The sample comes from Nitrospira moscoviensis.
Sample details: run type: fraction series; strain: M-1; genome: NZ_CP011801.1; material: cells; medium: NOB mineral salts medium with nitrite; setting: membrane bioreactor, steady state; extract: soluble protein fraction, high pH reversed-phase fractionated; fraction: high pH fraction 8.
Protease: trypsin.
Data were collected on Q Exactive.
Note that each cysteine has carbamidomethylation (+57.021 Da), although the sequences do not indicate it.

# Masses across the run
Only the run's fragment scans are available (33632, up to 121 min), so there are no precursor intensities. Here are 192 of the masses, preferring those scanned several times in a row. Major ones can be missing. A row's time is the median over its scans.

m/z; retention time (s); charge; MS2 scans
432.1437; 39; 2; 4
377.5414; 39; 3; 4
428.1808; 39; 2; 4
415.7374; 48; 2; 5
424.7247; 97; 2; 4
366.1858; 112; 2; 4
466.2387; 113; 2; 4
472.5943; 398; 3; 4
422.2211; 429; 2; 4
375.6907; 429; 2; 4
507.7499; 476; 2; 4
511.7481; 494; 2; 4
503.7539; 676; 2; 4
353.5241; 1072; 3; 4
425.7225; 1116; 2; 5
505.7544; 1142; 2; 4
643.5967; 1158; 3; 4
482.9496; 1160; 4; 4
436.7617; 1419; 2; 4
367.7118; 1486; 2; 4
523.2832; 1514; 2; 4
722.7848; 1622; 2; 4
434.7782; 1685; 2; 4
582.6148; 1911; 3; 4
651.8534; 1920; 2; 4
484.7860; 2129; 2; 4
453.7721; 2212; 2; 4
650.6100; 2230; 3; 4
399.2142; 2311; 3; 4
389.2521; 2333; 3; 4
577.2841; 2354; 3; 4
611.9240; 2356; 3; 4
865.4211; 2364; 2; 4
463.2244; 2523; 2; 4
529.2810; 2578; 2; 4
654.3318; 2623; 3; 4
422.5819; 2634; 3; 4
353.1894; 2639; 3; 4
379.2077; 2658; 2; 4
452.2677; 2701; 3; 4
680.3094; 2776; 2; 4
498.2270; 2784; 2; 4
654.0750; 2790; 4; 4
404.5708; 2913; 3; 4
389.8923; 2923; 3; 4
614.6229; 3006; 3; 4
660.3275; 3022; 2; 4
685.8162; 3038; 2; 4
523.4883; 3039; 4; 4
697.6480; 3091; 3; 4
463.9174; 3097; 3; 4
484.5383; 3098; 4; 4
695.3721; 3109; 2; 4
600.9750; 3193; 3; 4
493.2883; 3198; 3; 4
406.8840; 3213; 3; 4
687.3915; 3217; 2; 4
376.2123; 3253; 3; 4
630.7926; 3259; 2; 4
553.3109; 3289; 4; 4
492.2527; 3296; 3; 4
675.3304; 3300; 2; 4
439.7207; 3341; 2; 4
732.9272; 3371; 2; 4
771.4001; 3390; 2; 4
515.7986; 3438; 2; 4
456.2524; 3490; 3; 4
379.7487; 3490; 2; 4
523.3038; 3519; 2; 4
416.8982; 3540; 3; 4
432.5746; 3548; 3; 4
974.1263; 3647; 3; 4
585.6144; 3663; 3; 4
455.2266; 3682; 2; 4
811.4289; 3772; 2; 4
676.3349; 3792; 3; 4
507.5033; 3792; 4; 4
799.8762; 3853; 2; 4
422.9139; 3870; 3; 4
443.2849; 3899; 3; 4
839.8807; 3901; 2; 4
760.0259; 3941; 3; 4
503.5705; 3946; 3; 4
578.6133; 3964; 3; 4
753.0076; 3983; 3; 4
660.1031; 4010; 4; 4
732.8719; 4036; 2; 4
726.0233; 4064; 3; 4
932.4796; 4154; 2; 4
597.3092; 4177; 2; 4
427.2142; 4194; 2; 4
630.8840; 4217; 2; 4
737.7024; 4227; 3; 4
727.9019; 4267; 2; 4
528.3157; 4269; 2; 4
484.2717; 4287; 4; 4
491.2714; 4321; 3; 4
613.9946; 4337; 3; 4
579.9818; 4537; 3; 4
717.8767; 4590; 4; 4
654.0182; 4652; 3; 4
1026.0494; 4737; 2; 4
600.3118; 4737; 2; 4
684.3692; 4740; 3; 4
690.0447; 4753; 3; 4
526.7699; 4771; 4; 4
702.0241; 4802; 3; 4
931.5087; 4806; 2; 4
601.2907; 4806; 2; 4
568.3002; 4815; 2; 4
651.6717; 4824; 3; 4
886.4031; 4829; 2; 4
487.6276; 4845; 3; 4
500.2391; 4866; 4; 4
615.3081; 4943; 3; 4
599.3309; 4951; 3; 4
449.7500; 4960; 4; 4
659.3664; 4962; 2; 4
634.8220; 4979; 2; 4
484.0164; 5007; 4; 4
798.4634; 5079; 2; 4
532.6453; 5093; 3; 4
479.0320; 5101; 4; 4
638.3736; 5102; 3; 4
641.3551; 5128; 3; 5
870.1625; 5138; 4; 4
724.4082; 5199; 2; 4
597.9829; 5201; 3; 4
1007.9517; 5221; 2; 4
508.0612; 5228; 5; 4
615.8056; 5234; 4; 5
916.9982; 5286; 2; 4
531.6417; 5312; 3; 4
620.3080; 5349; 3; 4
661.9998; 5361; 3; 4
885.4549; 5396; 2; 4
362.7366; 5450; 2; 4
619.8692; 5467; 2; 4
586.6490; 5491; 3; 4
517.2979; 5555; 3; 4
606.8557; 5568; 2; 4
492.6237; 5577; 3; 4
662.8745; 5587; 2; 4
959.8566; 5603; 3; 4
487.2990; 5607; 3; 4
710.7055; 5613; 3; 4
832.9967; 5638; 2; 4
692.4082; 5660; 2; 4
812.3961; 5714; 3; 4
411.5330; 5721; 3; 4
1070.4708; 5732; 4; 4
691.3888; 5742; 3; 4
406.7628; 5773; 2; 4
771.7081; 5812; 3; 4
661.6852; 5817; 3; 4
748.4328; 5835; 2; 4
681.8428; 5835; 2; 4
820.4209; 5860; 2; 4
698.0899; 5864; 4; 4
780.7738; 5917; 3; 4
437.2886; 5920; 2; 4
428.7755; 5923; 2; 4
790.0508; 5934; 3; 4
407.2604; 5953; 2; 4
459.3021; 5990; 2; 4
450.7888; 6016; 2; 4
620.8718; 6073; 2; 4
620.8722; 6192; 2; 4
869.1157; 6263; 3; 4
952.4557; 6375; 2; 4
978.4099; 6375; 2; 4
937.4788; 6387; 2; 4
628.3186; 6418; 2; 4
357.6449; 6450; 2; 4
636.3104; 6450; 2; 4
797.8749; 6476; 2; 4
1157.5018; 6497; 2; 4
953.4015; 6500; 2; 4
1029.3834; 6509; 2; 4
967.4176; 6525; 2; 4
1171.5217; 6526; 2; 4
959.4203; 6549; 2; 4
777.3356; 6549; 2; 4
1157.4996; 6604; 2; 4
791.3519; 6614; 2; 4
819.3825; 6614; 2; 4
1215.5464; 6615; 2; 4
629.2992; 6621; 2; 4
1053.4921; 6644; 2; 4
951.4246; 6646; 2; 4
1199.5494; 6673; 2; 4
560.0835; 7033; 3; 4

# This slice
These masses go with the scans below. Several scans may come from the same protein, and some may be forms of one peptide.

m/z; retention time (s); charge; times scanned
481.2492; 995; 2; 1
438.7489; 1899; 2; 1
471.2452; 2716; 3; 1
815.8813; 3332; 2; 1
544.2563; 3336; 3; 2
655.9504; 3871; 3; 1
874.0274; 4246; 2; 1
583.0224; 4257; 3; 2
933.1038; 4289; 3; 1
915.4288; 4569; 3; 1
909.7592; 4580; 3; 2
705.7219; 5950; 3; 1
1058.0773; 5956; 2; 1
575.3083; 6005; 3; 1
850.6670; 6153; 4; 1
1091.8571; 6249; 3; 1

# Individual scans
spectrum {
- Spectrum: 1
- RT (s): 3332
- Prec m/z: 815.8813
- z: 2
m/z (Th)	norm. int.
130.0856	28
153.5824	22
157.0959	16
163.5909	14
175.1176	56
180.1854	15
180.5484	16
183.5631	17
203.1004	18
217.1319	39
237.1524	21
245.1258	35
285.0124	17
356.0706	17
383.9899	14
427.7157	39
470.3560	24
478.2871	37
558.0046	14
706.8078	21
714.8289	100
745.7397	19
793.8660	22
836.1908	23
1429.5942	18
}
Candidate peptides:
- TTPFTNDNFDFRR [90%]
Annotation:
m/z 714.83: y11++
m/z 175.12: y1
m/z 427.72: y6++
m/z 478.29: y3
m/z 203.10: b2

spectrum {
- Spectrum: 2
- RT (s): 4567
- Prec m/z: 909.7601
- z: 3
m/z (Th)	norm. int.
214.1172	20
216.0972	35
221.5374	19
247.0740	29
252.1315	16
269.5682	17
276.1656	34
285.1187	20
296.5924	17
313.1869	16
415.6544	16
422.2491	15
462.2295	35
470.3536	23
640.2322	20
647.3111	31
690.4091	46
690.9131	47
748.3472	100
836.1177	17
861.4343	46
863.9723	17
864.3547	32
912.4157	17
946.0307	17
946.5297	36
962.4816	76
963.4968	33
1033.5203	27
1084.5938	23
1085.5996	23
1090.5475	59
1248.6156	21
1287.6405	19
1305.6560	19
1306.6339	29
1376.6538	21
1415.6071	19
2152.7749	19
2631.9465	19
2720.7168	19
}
Candidate peptides:
- MDFDNQIISQSAAGGTGATLTNAGETR selected as M+1 [99%]
Annotation:
m/z 748.35: y7
m/z 962.48: y9
m/z 1090.55: y11
m/z 861.43: y8
m/z 216.10: internal SQ
m/z 462.23: y4
m/z 276.17: y2
m/z 864.35: b7
m/z 647.31: y6
m/z 247.07: b2
m/z 1033.52: y10
m/z 1376.65: y15
m/z 1248.62: y13
m/z 1305.66: y14
m/z 1287.64: y14-H2O

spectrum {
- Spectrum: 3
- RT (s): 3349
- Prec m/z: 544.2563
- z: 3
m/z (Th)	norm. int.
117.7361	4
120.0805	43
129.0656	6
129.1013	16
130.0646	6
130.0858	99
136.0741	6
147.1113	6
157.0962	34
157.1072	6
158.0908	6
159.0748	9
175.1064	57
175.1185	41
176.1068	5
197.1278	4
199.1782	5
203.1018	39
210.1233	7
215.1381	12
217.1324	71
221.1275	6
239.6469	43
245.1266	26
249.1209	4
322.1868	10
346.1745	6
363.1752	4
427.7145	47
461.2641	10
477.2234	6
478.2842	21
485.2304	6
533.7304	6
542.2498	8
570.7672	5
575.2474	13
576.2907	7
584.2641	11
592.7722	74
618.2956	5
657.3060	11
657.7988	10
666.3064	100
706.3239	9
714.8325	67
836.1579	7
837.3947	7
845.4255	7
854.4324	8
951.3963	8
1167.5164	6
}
Same neutral mass as scan 1, at another charge and at about the same time. Recurring here: scan 1's b2, y1, y3, y6++ and y11++.
Candidate peptides:
- TTPFTNDNFDFRR [99%]
Annotation:
m/z 666.31: y10++
m/z 592.77: y9++
m/z 217.13: internal PF-CO
m/z 714.83: y11++
m/z 175.11: a2
m/z 427.71: y6++
m/z 239.65: y3++
m/z 120.08: imm. F
m/z 175.12: y1
m/z 203.10: b2
m/z 245.13: internal PF
m/z 478.28: y3
m/z 575.25: internal PFTND
m/z 657.31: y10-H2O++
m/z 584.26: y9-NH3++
m/z 657.80: y10-NH3++
m/z 461.26: y3-NH3
m/z 706.32: y11-NH3++
m/z 542.25: y8++
m/z 576.29: y4-NH3
m/z 837.39: y6-NH3
m/z 1167.52: y9-NH3
m/z 485.23: y7++
m/z 157.11: y1-H2O
m/z 221.13: internal FT-CO
m/z 346.17: internal TPF
m/z 533.73: y8-NH3++
m/z 158.09: y1-NH3
m/z 249.12: internal FT

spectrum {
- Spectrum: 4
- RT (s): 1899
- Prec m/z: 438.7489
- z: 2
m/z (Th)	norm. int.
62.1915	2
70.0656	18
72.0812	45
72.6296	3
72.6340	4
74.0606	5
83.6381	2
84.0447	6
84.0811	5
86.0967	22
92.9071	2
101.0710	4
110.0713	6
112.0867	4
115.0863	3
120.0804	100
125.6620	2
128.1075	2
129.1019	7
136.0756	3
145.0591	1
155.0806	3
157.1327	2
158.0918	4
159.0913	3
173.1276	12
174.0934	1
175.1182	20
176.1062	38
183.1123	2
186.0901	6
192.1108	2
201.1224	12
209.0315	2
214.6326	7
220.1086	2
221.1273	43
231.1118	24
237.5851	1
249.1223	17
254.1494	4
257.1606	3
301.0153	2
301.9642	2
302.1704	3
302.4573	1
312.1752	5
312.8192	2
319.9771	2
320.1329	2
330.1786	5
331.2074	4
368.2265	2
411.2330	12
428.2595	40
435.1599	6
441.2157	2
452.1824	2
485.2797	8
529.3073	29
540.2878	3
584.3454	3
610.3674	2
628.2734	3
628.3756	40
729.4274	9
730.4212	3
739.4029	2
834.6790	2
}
Candidate peptides:
- FTVTPGVR [99%]
Annotation:
m/z 120.08: imm. F
m/z 72.08: imm. V
m/z 221.13: a2
m/z 428.26: y4
m/z 628.38: y6
m/z 529.31: y5
m/z 231.11: b2-H2O
m/z 175.12: y1
m/z 70.07: imm. P
m/z 249.12: b2
m/z 201.12: internal TV
m/z 173.13: internal TV-CO
m/z 411.23: y4-NH3
m/z 729.43: y7
m/z 214.63: y4++
m/z 74.06: imm. T
m/z 330.18: b3-H2O
m/z 331.21: y3
m/z 112.09: imm. R-NH3
m/z 158.09: y1-NH3
m/z 254.15: internal PGV
m/z 302.17: internal TVT
m/z 257.16: y2-NH3
m/z 155.08: internal PG
m/z 610.37: y6-H2O
m/z 183.11: internal TV-H2O

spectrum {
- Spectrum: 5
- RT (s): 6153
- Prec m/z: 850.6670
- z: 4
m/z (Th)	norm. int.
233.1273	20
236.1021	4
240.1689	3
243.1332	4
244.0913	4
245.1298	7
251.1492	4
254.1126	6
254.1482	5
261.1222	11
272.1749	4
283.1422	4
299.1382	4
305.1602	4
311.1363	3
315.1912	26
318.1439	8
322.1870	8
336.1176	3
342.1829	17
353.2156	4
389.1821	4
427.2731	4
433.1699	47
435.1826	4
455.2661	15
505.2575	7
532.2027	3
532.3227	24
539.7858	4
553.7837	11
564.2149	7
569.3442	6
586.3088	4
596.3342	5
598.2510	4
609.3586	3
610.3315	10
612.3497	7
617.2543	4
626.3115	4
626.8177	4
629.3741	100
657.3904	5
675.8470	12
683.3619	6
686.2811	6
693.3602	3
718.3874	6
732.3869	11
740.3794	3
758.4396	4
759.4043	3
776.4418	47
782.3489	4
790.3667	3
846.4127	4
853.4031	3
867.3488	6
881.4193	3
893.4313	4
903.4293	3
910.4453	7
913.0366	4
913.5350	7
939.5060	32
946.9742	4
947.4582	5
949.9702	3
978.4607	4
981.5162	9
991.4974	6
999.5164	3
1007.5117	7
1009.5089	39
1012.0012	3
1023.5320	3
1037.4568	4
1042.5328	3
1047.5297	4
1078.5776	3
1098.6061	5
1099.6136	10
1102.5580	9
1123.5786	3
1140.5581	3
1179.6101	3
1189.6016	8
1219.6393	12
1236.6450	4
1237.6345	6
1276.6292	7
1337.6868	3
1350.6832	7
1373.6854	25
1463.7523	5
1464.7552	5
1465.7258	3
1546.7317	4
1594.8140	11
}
Candidate peptides:
- KVHIMEDGVPIMLMPYGDPSSYYFPPIFR [99%]
Annotation:
m/z 629.37: y5
m/z 776.44: y6
m/z 433.17: internal PYGD
m/z 1009.51: b9
m/z 939.51: y7
m/z 315.19: y5++
m/z 1373.69: y11
m/z 532.32: y4
m/z 233.13: internal PY-CO
m/z 342.18: internal PIM
m/z 455.27: internal PIML
m/z 1219.64: b11
m/z 675.85: b12++
m/z 553.78: b10++
m/z 732.39: b13++
m/z 261.12: internal PY
m/z 1594.81: b14
m/z 610.33: b11++
m/z 1102.56: y8
m/z 981.52: a9
m/z 1189.60: y9
m/z 318.14: internal PYG
m/z 322.19: y2
m/z 505.26: b9++
m/z 245.13: internal IM
m/z 612.35: y5-NH3
m/z 1276.63: y10
m/z 910.45: b8
m/z 1350.68: b12
m/z 991.50: b9-H2O
m/z 683.36: internal PIMLMP
m/z 254.15: internal GVP
m/z 1464.76: b13 isotope
m/z 1463.75: b13
m/z 846.41: precursor-NH3++++
m/z 283.14: internal YF-CO
m/z 586.31: internal PIMLM
m/z 251.15: internal HI
m/z 305.16: y2-NH3
m/z 435.18: internal PSSY
m/z 617.25: internal PYGDPS
m/z 598.25: internal PSSYY
m/z 903.43: y15++
m/z 1140.56: b21-H2O++
m/z 336.12: internal YGD
m/z 311.14: internal YF
m/z 609.36: b5

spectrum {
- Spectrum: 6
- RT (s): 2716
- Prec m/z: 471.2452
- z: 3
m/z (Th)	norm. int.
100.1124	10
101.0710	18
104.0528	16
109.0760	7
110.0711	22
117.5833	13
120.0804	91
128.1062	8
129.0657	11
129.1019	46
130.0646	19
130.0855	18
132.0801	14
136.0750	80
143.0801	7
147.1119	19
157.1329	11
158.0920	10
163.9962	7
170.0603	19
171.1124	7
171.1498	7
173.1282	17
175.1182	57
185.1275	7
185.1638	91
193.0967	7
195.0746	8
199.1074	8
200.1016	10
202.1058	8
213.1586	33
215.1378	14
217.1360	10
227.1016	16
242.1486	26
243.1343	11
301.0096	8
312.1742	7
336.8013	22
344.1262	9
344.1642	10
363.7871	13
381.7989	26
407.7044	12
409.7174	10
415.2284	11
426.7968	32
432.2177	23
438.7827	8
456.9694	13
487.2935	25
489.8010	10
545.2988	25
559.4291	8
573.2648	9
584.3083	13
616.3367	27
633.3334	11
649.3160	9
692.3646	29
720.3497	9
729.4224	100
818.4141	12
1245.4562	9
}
Candidate peptides:
- KTNAYAAFLQER [90%]
Annotation:
m/z 120.08: imm. F
m/z 136.08: imm. Y
m/z 175.12: y1
m/z 692.36: y5
m/z 545.30: y4
m/z 432.22: y3
m/z 101.07: imm. Q
m/z 415.23: b4
m/z 158.09: y1-NH3

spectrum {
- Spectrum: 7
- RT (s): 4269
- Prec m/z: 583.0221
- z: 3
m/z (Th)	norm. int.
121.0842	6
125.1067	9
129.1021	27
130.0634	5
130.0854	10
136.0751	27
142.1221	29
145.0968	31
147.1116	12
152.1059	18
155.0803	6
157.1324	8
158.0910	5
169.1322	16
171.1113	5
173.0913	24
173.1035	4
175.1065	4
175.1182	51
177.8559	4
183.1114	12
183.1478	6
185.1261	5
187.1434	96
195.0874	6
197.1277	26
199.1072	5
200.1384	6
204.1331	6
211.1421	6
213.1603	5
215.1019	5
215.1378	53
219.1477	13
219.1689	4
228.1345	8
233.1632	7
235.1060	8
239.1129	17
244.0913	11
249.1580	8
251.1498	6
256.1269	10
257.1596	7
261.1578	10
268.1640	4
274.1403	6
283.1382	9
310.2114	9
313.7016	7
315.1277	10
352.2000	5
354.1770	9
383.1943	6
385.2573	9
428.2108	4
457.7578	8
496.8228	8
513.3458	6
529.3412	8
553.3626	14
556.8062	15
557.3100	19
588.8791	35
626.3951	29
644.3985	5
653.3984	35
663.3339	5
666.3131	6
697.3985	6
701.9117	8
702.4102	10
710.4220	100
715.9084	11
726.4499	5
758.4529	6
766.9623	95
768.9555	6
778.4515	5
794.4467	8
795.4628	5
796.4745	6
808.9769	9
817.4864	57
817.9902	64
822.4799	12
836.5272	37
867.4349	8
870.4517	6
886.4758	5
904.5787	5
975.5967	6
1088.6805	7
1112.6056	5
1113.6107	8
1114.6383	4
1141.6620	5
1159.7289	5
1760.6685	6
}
Candidate peptides:
- LTINEALRPIPGVVVR [99%]
Annotation:
m/z 710.42: y13++
m/z 187.14: a2
m/z 766.96: y14++
m/z 817.99: y15++ isotope
m/z 817.49: y15++
m/z 215.14: b2
m/z 175.12: y1
m/z 836.53: y8
m/z 653.40: y12++
m/z 588.88: y11++
m/z 626.40: y6
m/z 197.13: b2-H2O
m/z 553.36: y10++
m/z 244.09: internal NE
m/z 702.41: y13-NH3++ isotope
m/z 315.13: internal NEA
m/z 808.98: y15-NH3++
m/z 310.21: b3-H2O
m/z 701.91: y13-NH3++
m/z 228.13: internal IN
m/z 157.13: internal AL-CO
m/z 529.34: y5
m/z 496.82: y9++
m/z 1088.68: y10-NH3
m/z 313.70: y6++
m/z 257.16: y2-NH3
m/z 211.14: internal PI
m/z 155.08: internal PG
m/z 975.60: y9-NH3
m/z 183.15: internal PI-CO
m/z 200.14: internal IN-CO
m/z 758.45: y14-NH3++
m/z 185.13: internal AL
m/z 1159.73: y11-NH3
m/z 158.09: y1-NH3
m/z 644.40: y12-H2O++
m/z 428.21: internal INEA
m/z 268.16: internal IPG

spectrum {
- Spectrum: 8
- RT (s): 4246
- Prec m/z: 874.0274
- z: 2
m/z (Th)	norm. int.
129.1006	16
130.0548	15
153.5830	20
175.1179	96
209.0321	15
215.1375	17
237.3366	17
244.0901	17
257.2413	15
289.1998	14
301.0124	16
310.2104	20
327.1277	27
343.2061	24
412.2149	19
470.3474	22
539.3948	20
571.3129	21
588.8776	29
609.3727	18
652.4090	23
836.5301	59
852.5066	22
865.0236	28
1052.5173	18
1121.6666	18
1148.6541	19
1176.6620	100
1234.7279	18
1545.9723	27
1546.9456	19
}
The same neutral mass as scan 7, at another charge and at about the same time. The peaks in common include that scan's b2, y1, y8 and y11++.
Candidate peptides:
- LTINEALRPIPGVVVR [90%]
Annotation:
m/z 175.12: y1
m/z 836.53: y8
m/z 588.88: y11++
m/z 865.02: precursor-H2O++
m/z 310.21: b3-H2O
m/z 609.37: y6-NH3
m/z 1121.67: b10
m/z 215.14: b2

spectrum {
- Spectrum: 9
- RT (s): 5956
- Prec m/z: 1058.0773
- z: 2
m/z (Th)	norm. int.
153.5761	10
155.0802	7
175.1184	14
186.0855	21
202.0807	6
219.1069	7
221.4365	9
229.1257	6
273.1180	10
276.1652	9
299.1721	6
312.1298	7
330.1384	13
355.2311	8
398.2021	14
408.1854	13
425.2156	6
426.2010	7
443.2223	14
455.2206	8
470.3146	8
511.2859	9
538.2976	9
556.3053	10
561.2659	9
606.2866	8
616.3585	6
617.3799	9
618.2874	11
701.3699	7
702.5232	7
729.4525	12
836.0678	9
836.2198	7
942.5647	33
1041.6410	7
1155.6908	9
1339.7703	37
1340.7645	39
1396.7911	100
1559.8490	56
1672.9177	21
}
Candidate peptides:
- GSGQLLYGPSNVGGVLNLITR [99%]
Annotation:
m/z 1396.79: y14
m/z 1559.85: y15
m/z 1340.76: y13 isotope
m/z 1339.77: y13
m/z 942.56: y9
m/z 186.09: internal GQ
m/z 1672.92: y16
m/z 175.12: y1
m/z 398.20: internal PSNV
m/z 443.22: b5
m/z 330.14: b4
m/z 729.45: y6
m/z 273.12: internal SGQ
m/z 556.31: b6
m/z 538.30: b6-H2O
m/z 276.17: y2
m/z 1155.69: y11
m/z 455.22: internal PSNVG
m/z 355.23: internal QLL
m/z 1041.64: y10
m/z 312.13: b4-H2O
m/z 701.37: b7-H2O
m/z 426.20: b5-NH3
m/z 155.08: internal GP
m/z 299.17: internal GQL
m/z 425.22: b5-H2O
m/z 202.08: b3

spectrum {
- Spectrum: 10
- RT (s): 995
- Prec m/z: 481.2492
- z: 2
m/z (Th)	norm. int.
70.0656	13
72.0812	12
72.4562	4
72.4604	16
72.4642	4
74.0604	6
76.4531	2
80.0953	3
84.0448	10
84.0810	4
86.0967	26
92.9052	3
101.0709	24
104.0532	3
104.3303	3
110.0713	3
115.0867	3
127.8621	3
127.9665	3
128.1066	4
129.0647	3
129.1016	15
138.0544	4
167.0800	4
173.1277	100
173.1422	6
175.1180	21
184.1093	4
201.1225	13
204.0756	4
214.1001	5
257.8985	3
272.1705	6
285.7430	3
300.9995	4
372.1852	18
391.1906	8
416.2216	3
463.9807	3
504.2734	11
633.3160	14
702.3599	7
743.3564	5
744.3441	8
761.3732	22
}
Candidate peptides:
- TVQELSER [99%]
Annotation:
m/z 173.13: a2
m/z 86.10: imm. L/I
m/z 101.07: imm. Q
m/z 761.37: y6
m/z 175.12: y1
m/z 372.19: y6-H2O++
m/z 633.32: y5
m/z 201.12: b2
m/z 72.08: imm. V
m/z 504.27: y4
m/z 84.04: imm. E-H2O
m/z 391.19: y3
m/z 744.34: y6-NH3
m/z 74.06: a1
m/z 743.36: y6-H2O

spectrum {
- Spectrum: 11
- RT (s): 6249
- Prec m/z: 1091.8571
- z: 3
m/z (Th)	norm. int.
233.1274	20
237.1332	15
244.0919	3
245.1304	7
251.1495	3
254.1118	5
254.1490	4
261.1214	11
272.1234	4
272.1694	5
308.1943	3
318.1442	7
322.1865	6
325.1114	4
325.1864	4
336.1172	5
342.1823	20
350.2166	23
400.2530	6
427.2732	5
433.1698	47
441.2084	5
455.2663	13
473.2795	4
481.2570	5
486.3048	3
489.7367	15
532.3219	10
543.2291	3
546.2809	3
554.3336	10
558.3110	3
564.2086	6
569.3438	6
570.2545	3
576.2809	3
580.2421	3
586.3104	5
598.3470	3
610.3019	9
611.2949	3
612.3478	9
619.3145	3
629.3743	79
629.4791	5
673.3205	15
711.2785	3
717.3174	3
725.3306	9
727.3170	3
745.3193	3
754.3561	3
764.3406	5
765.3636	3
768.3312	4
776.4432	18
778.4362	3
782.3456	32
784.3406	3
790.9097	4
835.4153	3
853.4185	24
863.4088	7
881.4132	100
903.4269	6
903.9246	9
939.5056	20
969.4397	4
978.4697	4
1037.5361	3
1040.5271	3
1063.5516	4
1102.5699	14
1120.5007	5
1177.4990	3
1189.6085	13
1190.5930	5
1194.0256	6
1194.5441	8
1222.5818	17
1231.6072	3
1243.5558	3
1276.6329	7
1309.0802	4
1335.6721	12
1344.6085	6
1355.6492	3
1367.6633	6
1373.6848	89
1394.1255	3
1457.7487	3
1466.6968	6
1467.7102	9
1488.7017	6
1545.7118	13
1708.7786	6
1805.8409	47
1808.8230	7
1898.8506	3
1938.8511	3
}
Candidate peptides:
- VHIMEDGVPIMLMPYGDPSSYYFPPIFR selected as M+2 [99%]
Annotation:
m/z 881.41: b8
m/z 1373.68: y11
m/z 629.37: y5
m/z 433.17: internal PYGD
m/z 1805.84: y15
m/z 782.35: b7
m/z 853.42: a8
m/z 350.22: b3
m/z 233.13: internal PY-CO
m/z 939.51: y7
m/z 342.18: internal PIM
m/z 776.44: y6
m/z 1222.58: b11
m/z 489.74: b9++
m/z 237.13: b2
m/z 1102.57: y8
m/z 455.27: internal PIML
m/z 1545.71: y13
m/z 1189.61: y9
m/z 1335.67: b12
m/z 261.12: internal PY
m/z 532.32: y4
m/z 1467.71: b13 isotope
m/z 612.35: y5-NH3
m/z 725.33: b6
m/z 610.30: b5
m/z 903.92: y15++ isotope
m/z 318.14: internal PYG
m/z 245.13: internal IM
m/z 863.41: b8-H2O
m/z 1276.63: y10
m/z 1708.78: y14
m/z 1466.70: b13
m/z 322.19: y2
m/z 903.43: y15++
m/z 1488.70: y12
m/z 764.34: b7-H2O
m/z 586.31: internal PIMLM
m/z 481.26: b4
m/z 336.12: internal YGD
m/z 441.21: b8++
m/z 978.47: b9
m/z 254.15: internal GVP
m/z 272.12: internal DGV
m/z 754.36: a7
m/z 251.15: internal HI
m/z 308.19: internal PPI
m/z 745.32: internal PSSYYF
m/z 546.28: b10++

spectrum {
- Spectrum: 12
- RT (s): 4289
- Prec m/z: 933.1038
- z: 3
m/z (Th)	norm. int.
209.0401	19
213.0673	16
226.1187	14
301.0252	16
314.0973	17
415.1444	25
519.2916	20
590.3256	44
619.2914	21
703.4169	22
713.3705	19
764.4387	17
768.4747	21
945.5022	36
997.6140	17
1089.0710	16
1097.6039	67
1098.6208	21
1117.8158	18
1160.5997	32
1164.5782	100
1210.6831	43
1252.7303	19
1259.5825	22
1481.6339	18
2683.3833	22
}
Candidate peptides:
- QSTDLDGDPTTANATFNTGNAIAATATR selected as M+2 [55%]
- something unlisted [45%]
Annotation:
m/z 590.33: y6
m/z 945.50: y10
m/z 1160.60: y12
m/z 415.14: b4-NH3
m/z 703.42: y7
m/z 519.29: y5

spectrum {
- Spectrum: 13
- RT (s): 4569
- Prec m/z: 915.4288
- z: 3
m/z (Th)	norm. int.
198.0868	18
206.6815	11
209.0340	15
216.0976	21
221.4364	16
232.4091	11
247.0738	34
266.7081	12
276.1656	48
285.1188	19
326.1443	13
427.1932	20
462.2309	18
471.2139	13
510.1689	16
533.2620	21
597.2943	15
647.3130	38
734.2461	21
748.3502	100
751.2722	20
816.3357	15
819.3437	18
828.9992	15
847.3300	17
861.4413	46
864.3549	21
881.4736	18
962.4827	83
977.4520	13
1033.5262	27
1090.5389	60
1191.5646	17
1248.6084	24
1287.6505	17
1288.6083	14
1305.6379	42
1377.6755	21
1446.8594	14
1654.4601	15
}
Candidate peptides:
- M[+15.9949]DFDNQIISQSAAGGTGATLTNAGETR selected as M+2 [85%]
- something unlisted [15%]
Annotation:
m/z 748.35: y7
m/z 962.48: y9
m/z 1090.54: y11
m/z 276.17: y2
m/z 861.44: y8
m/z 1305.64: y14
m/z 647.31: y6
m/z 1033.53: y10
m/z 1248.61: y13
m/z 533.26: y5
m/z 216.10: internal SQ
m/z 462.23: y4
m/z 198.09: internal SQ-H2O
m/z 1287.65: y14-H2O
m/z 1288.61: y14-NH3

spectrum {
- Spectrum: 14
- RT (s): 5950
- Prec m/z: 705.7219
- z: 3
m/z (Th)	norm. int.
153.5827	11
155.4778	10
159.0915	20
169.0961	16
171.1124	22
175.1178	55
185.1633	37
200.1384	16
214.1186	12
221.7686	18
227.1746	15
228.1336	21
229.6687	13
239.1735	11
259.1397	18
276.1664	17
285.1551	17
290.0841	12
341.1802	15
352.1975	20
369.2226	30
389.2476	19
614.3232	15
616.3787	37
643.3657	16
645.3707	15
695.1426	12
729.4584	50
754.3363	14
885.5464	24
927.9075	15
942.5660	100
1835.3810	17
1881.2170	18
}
Same neutral mass as scan 9, in a different charge state and at about the same time. Shared peaks include scan 9's y1, y2, y6 and y9.
Candidate peptides:
- GSGQLLYGPSNVGGVLNLITR [90%]
Annotation:
m/z 942.57: y9
m/z 175.12: y1
m/z 729.46: y6
m/z 616.38: y5
m/z 885.55: y8
m/z 228.13: internal LN
m/z 389.25: y3
m/z 259.14: y2-NH3
m/z 276.17: y2
m/z 200.14: internal LN-CO
m/z 227.17: internal LL
m/z 214.12: internal NV

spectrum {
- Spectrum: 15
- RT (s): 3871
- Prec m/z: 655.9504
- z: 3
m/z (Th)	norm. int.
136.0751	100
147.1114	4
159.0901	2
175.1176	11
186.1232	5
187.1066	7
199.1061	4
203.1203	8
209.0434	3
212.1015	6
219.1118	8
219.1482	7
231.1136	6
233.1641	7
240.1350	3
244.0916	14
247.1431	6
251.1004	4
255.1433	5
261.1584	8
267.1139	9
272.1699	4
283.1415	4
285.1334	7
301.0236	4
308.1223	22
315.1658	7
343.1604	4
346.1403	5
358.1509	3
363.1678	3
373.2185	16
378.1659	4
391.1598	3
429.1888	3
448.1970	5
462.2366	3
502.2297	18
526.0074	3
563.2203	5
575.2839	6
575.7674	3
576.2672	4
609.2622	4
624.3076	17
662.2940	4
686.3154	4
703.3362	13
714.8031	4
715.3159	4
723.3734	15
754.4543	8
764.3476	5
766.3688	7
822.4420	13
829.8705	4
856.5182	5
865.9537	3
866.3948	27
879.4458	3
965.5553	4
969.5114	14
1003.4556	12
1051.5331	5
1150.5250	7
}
Candidate peptides:
- SGYMVDYFHYQSDTPR [99%]
Annotation:
m/z 136.08: imm. Y
m/z 866.39: y7
m/z 308.12: b3
m/z 502.23: y8++
m/z 373.22: y3
m/z 703.34: y6
m/z 1003.46: y8
m/z 175.12: y1
m/z 203.12: internal MV-CO
m/z 285.13: internal FH
m/z 1150.53: y9
m/z 575.28: y5
m/z 231.11: internal MV
m/z 255.14: y2-NH3
m/z 563.22: internal DYFH
m/z 448.20: internal YFH
m/z 764.35: y12++
m/z 346.14: internal MVD
m/z 714.80: y11++
m/z 576.27: y9++ isotope
m/z 199.11: internal TP
m/z 272.17: y2
m/z 686.32: y6-NH3
m/z 343.16: y6-H2O++
m/z 378.17: internal VDY
m/z 829.87: y13++
m/z 575.77: y9++
m/z 429.19: internal HYQ
Probable second peptide in the scan: AGDVFVVGTFSGR (2+), giving b3 244.09, y6 624.31, y7 723.37, y8 822.44, y9 969.51

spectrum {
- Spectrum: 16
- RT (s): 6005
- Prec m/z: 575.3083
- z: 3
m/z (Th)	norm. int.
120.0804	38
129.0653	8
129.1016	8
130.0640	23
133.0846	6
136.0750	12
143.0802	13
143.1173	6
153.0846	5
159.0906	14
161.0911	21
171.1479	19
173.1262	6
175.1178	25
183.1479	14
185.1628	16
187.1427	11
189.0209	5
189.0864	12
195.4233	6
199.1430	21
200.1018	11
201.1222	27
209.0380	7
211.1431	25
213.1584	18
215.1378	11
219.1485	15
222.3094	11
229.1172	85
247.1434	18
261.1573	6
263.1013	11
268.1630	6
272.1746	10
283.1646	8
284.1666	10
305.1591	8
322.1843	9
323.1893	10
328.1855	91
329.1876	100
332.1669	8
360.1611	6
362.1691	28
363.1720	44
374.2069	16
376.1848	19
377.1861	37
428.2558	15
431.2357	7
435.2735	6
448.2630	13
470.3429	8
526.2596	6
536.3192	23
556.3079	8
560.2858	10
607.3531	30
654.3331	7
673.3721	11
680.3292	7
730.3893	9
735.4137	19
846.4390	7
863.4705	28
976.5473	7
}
Candidate peptides:
- STPLYWLGAQATLFR [99%]
Annotation:
m/z 120.08: imm. F
m/z 607.35: y5
m/z 863.47: y8
m/z 175.12: y1
m/z 536.32: y4
m/z 161.09: a2
m/z 735.41: y6
m/z 374.21: internal PLY
m/z 159.09: imm. W
m/z 189.09: b2
m/z 136.08: imm. Y
m/z 673.37: internal PLYWL
m/z 560.29: internal PLYW
m/z 322.18: y2
m/z 730.39: internal PLYWLG
m/z 305.16: y2-NH3
m/z 846.44: y8-NH3
m/z 976.55: y9
m/z 435.27: y3
m/z 153.08: y2-NH3++

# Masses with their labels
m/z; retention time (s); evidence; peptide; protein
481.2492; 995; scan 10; TVQELSER; fecA
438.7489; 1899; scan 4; FTVTPGVR; fecA
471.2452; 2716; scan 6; KTNAYAAFLQER; fecA
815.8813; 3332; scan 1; TTPFTNDNFDFRR; fecA
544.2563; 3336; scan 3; TTPFTNDNFDFRR; fecA
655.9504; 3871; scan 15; SGYMVDYFHYQSDTPR; fecA
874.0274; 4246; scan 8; LTINEALRPIPGVVVR; fecA
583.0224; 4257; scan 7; LTINEALRPIPGVVVR; fecA
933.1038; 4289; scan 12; QSTDLDGDPTTANATFNTGNAIAATATR selected as M+2 (uncertain); fecA, if the peptide is right
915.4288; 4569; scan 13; M[+15.9949]DFDNQIISQSAAGGTGATLTNAGETR selected as M+2; fecA
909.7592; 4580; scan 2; MDFDNQIISQSAAGGTGATLTNAGETR selected as M+1; fecA
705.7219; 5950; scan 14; GSGQLLYGPSNVGGVLNLITR; fecA
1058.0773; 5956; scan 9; GSGQLLYGPSNVGGVLNLITR; fecA
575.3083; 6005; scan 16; STPLYWLGAQATLFR; fecA
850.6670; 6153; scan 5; KVHIMEDGVPIMLMPYGDPSSYYFPPIFR; fecA
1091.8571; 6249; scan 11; VHIMEDGVPIMLMPYGDPSSYYFPPIFR selected as M+2; fecA

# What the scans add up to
- Scans 1, 2, 3, 4, 5, 6, 7, 8, 9, 10, 11, 13, 14, 15 and 16: 11 peptides of Iron(III) dicitrate transport protein FecA (fecA, A0A0K2G9R9). These scans cover residues 133-148, 171-199, 208-228, 261-276, 291-298, 330-342, 482-493, 499-506 and 592-633 of its 810 residues. Scan 12 may belong here too.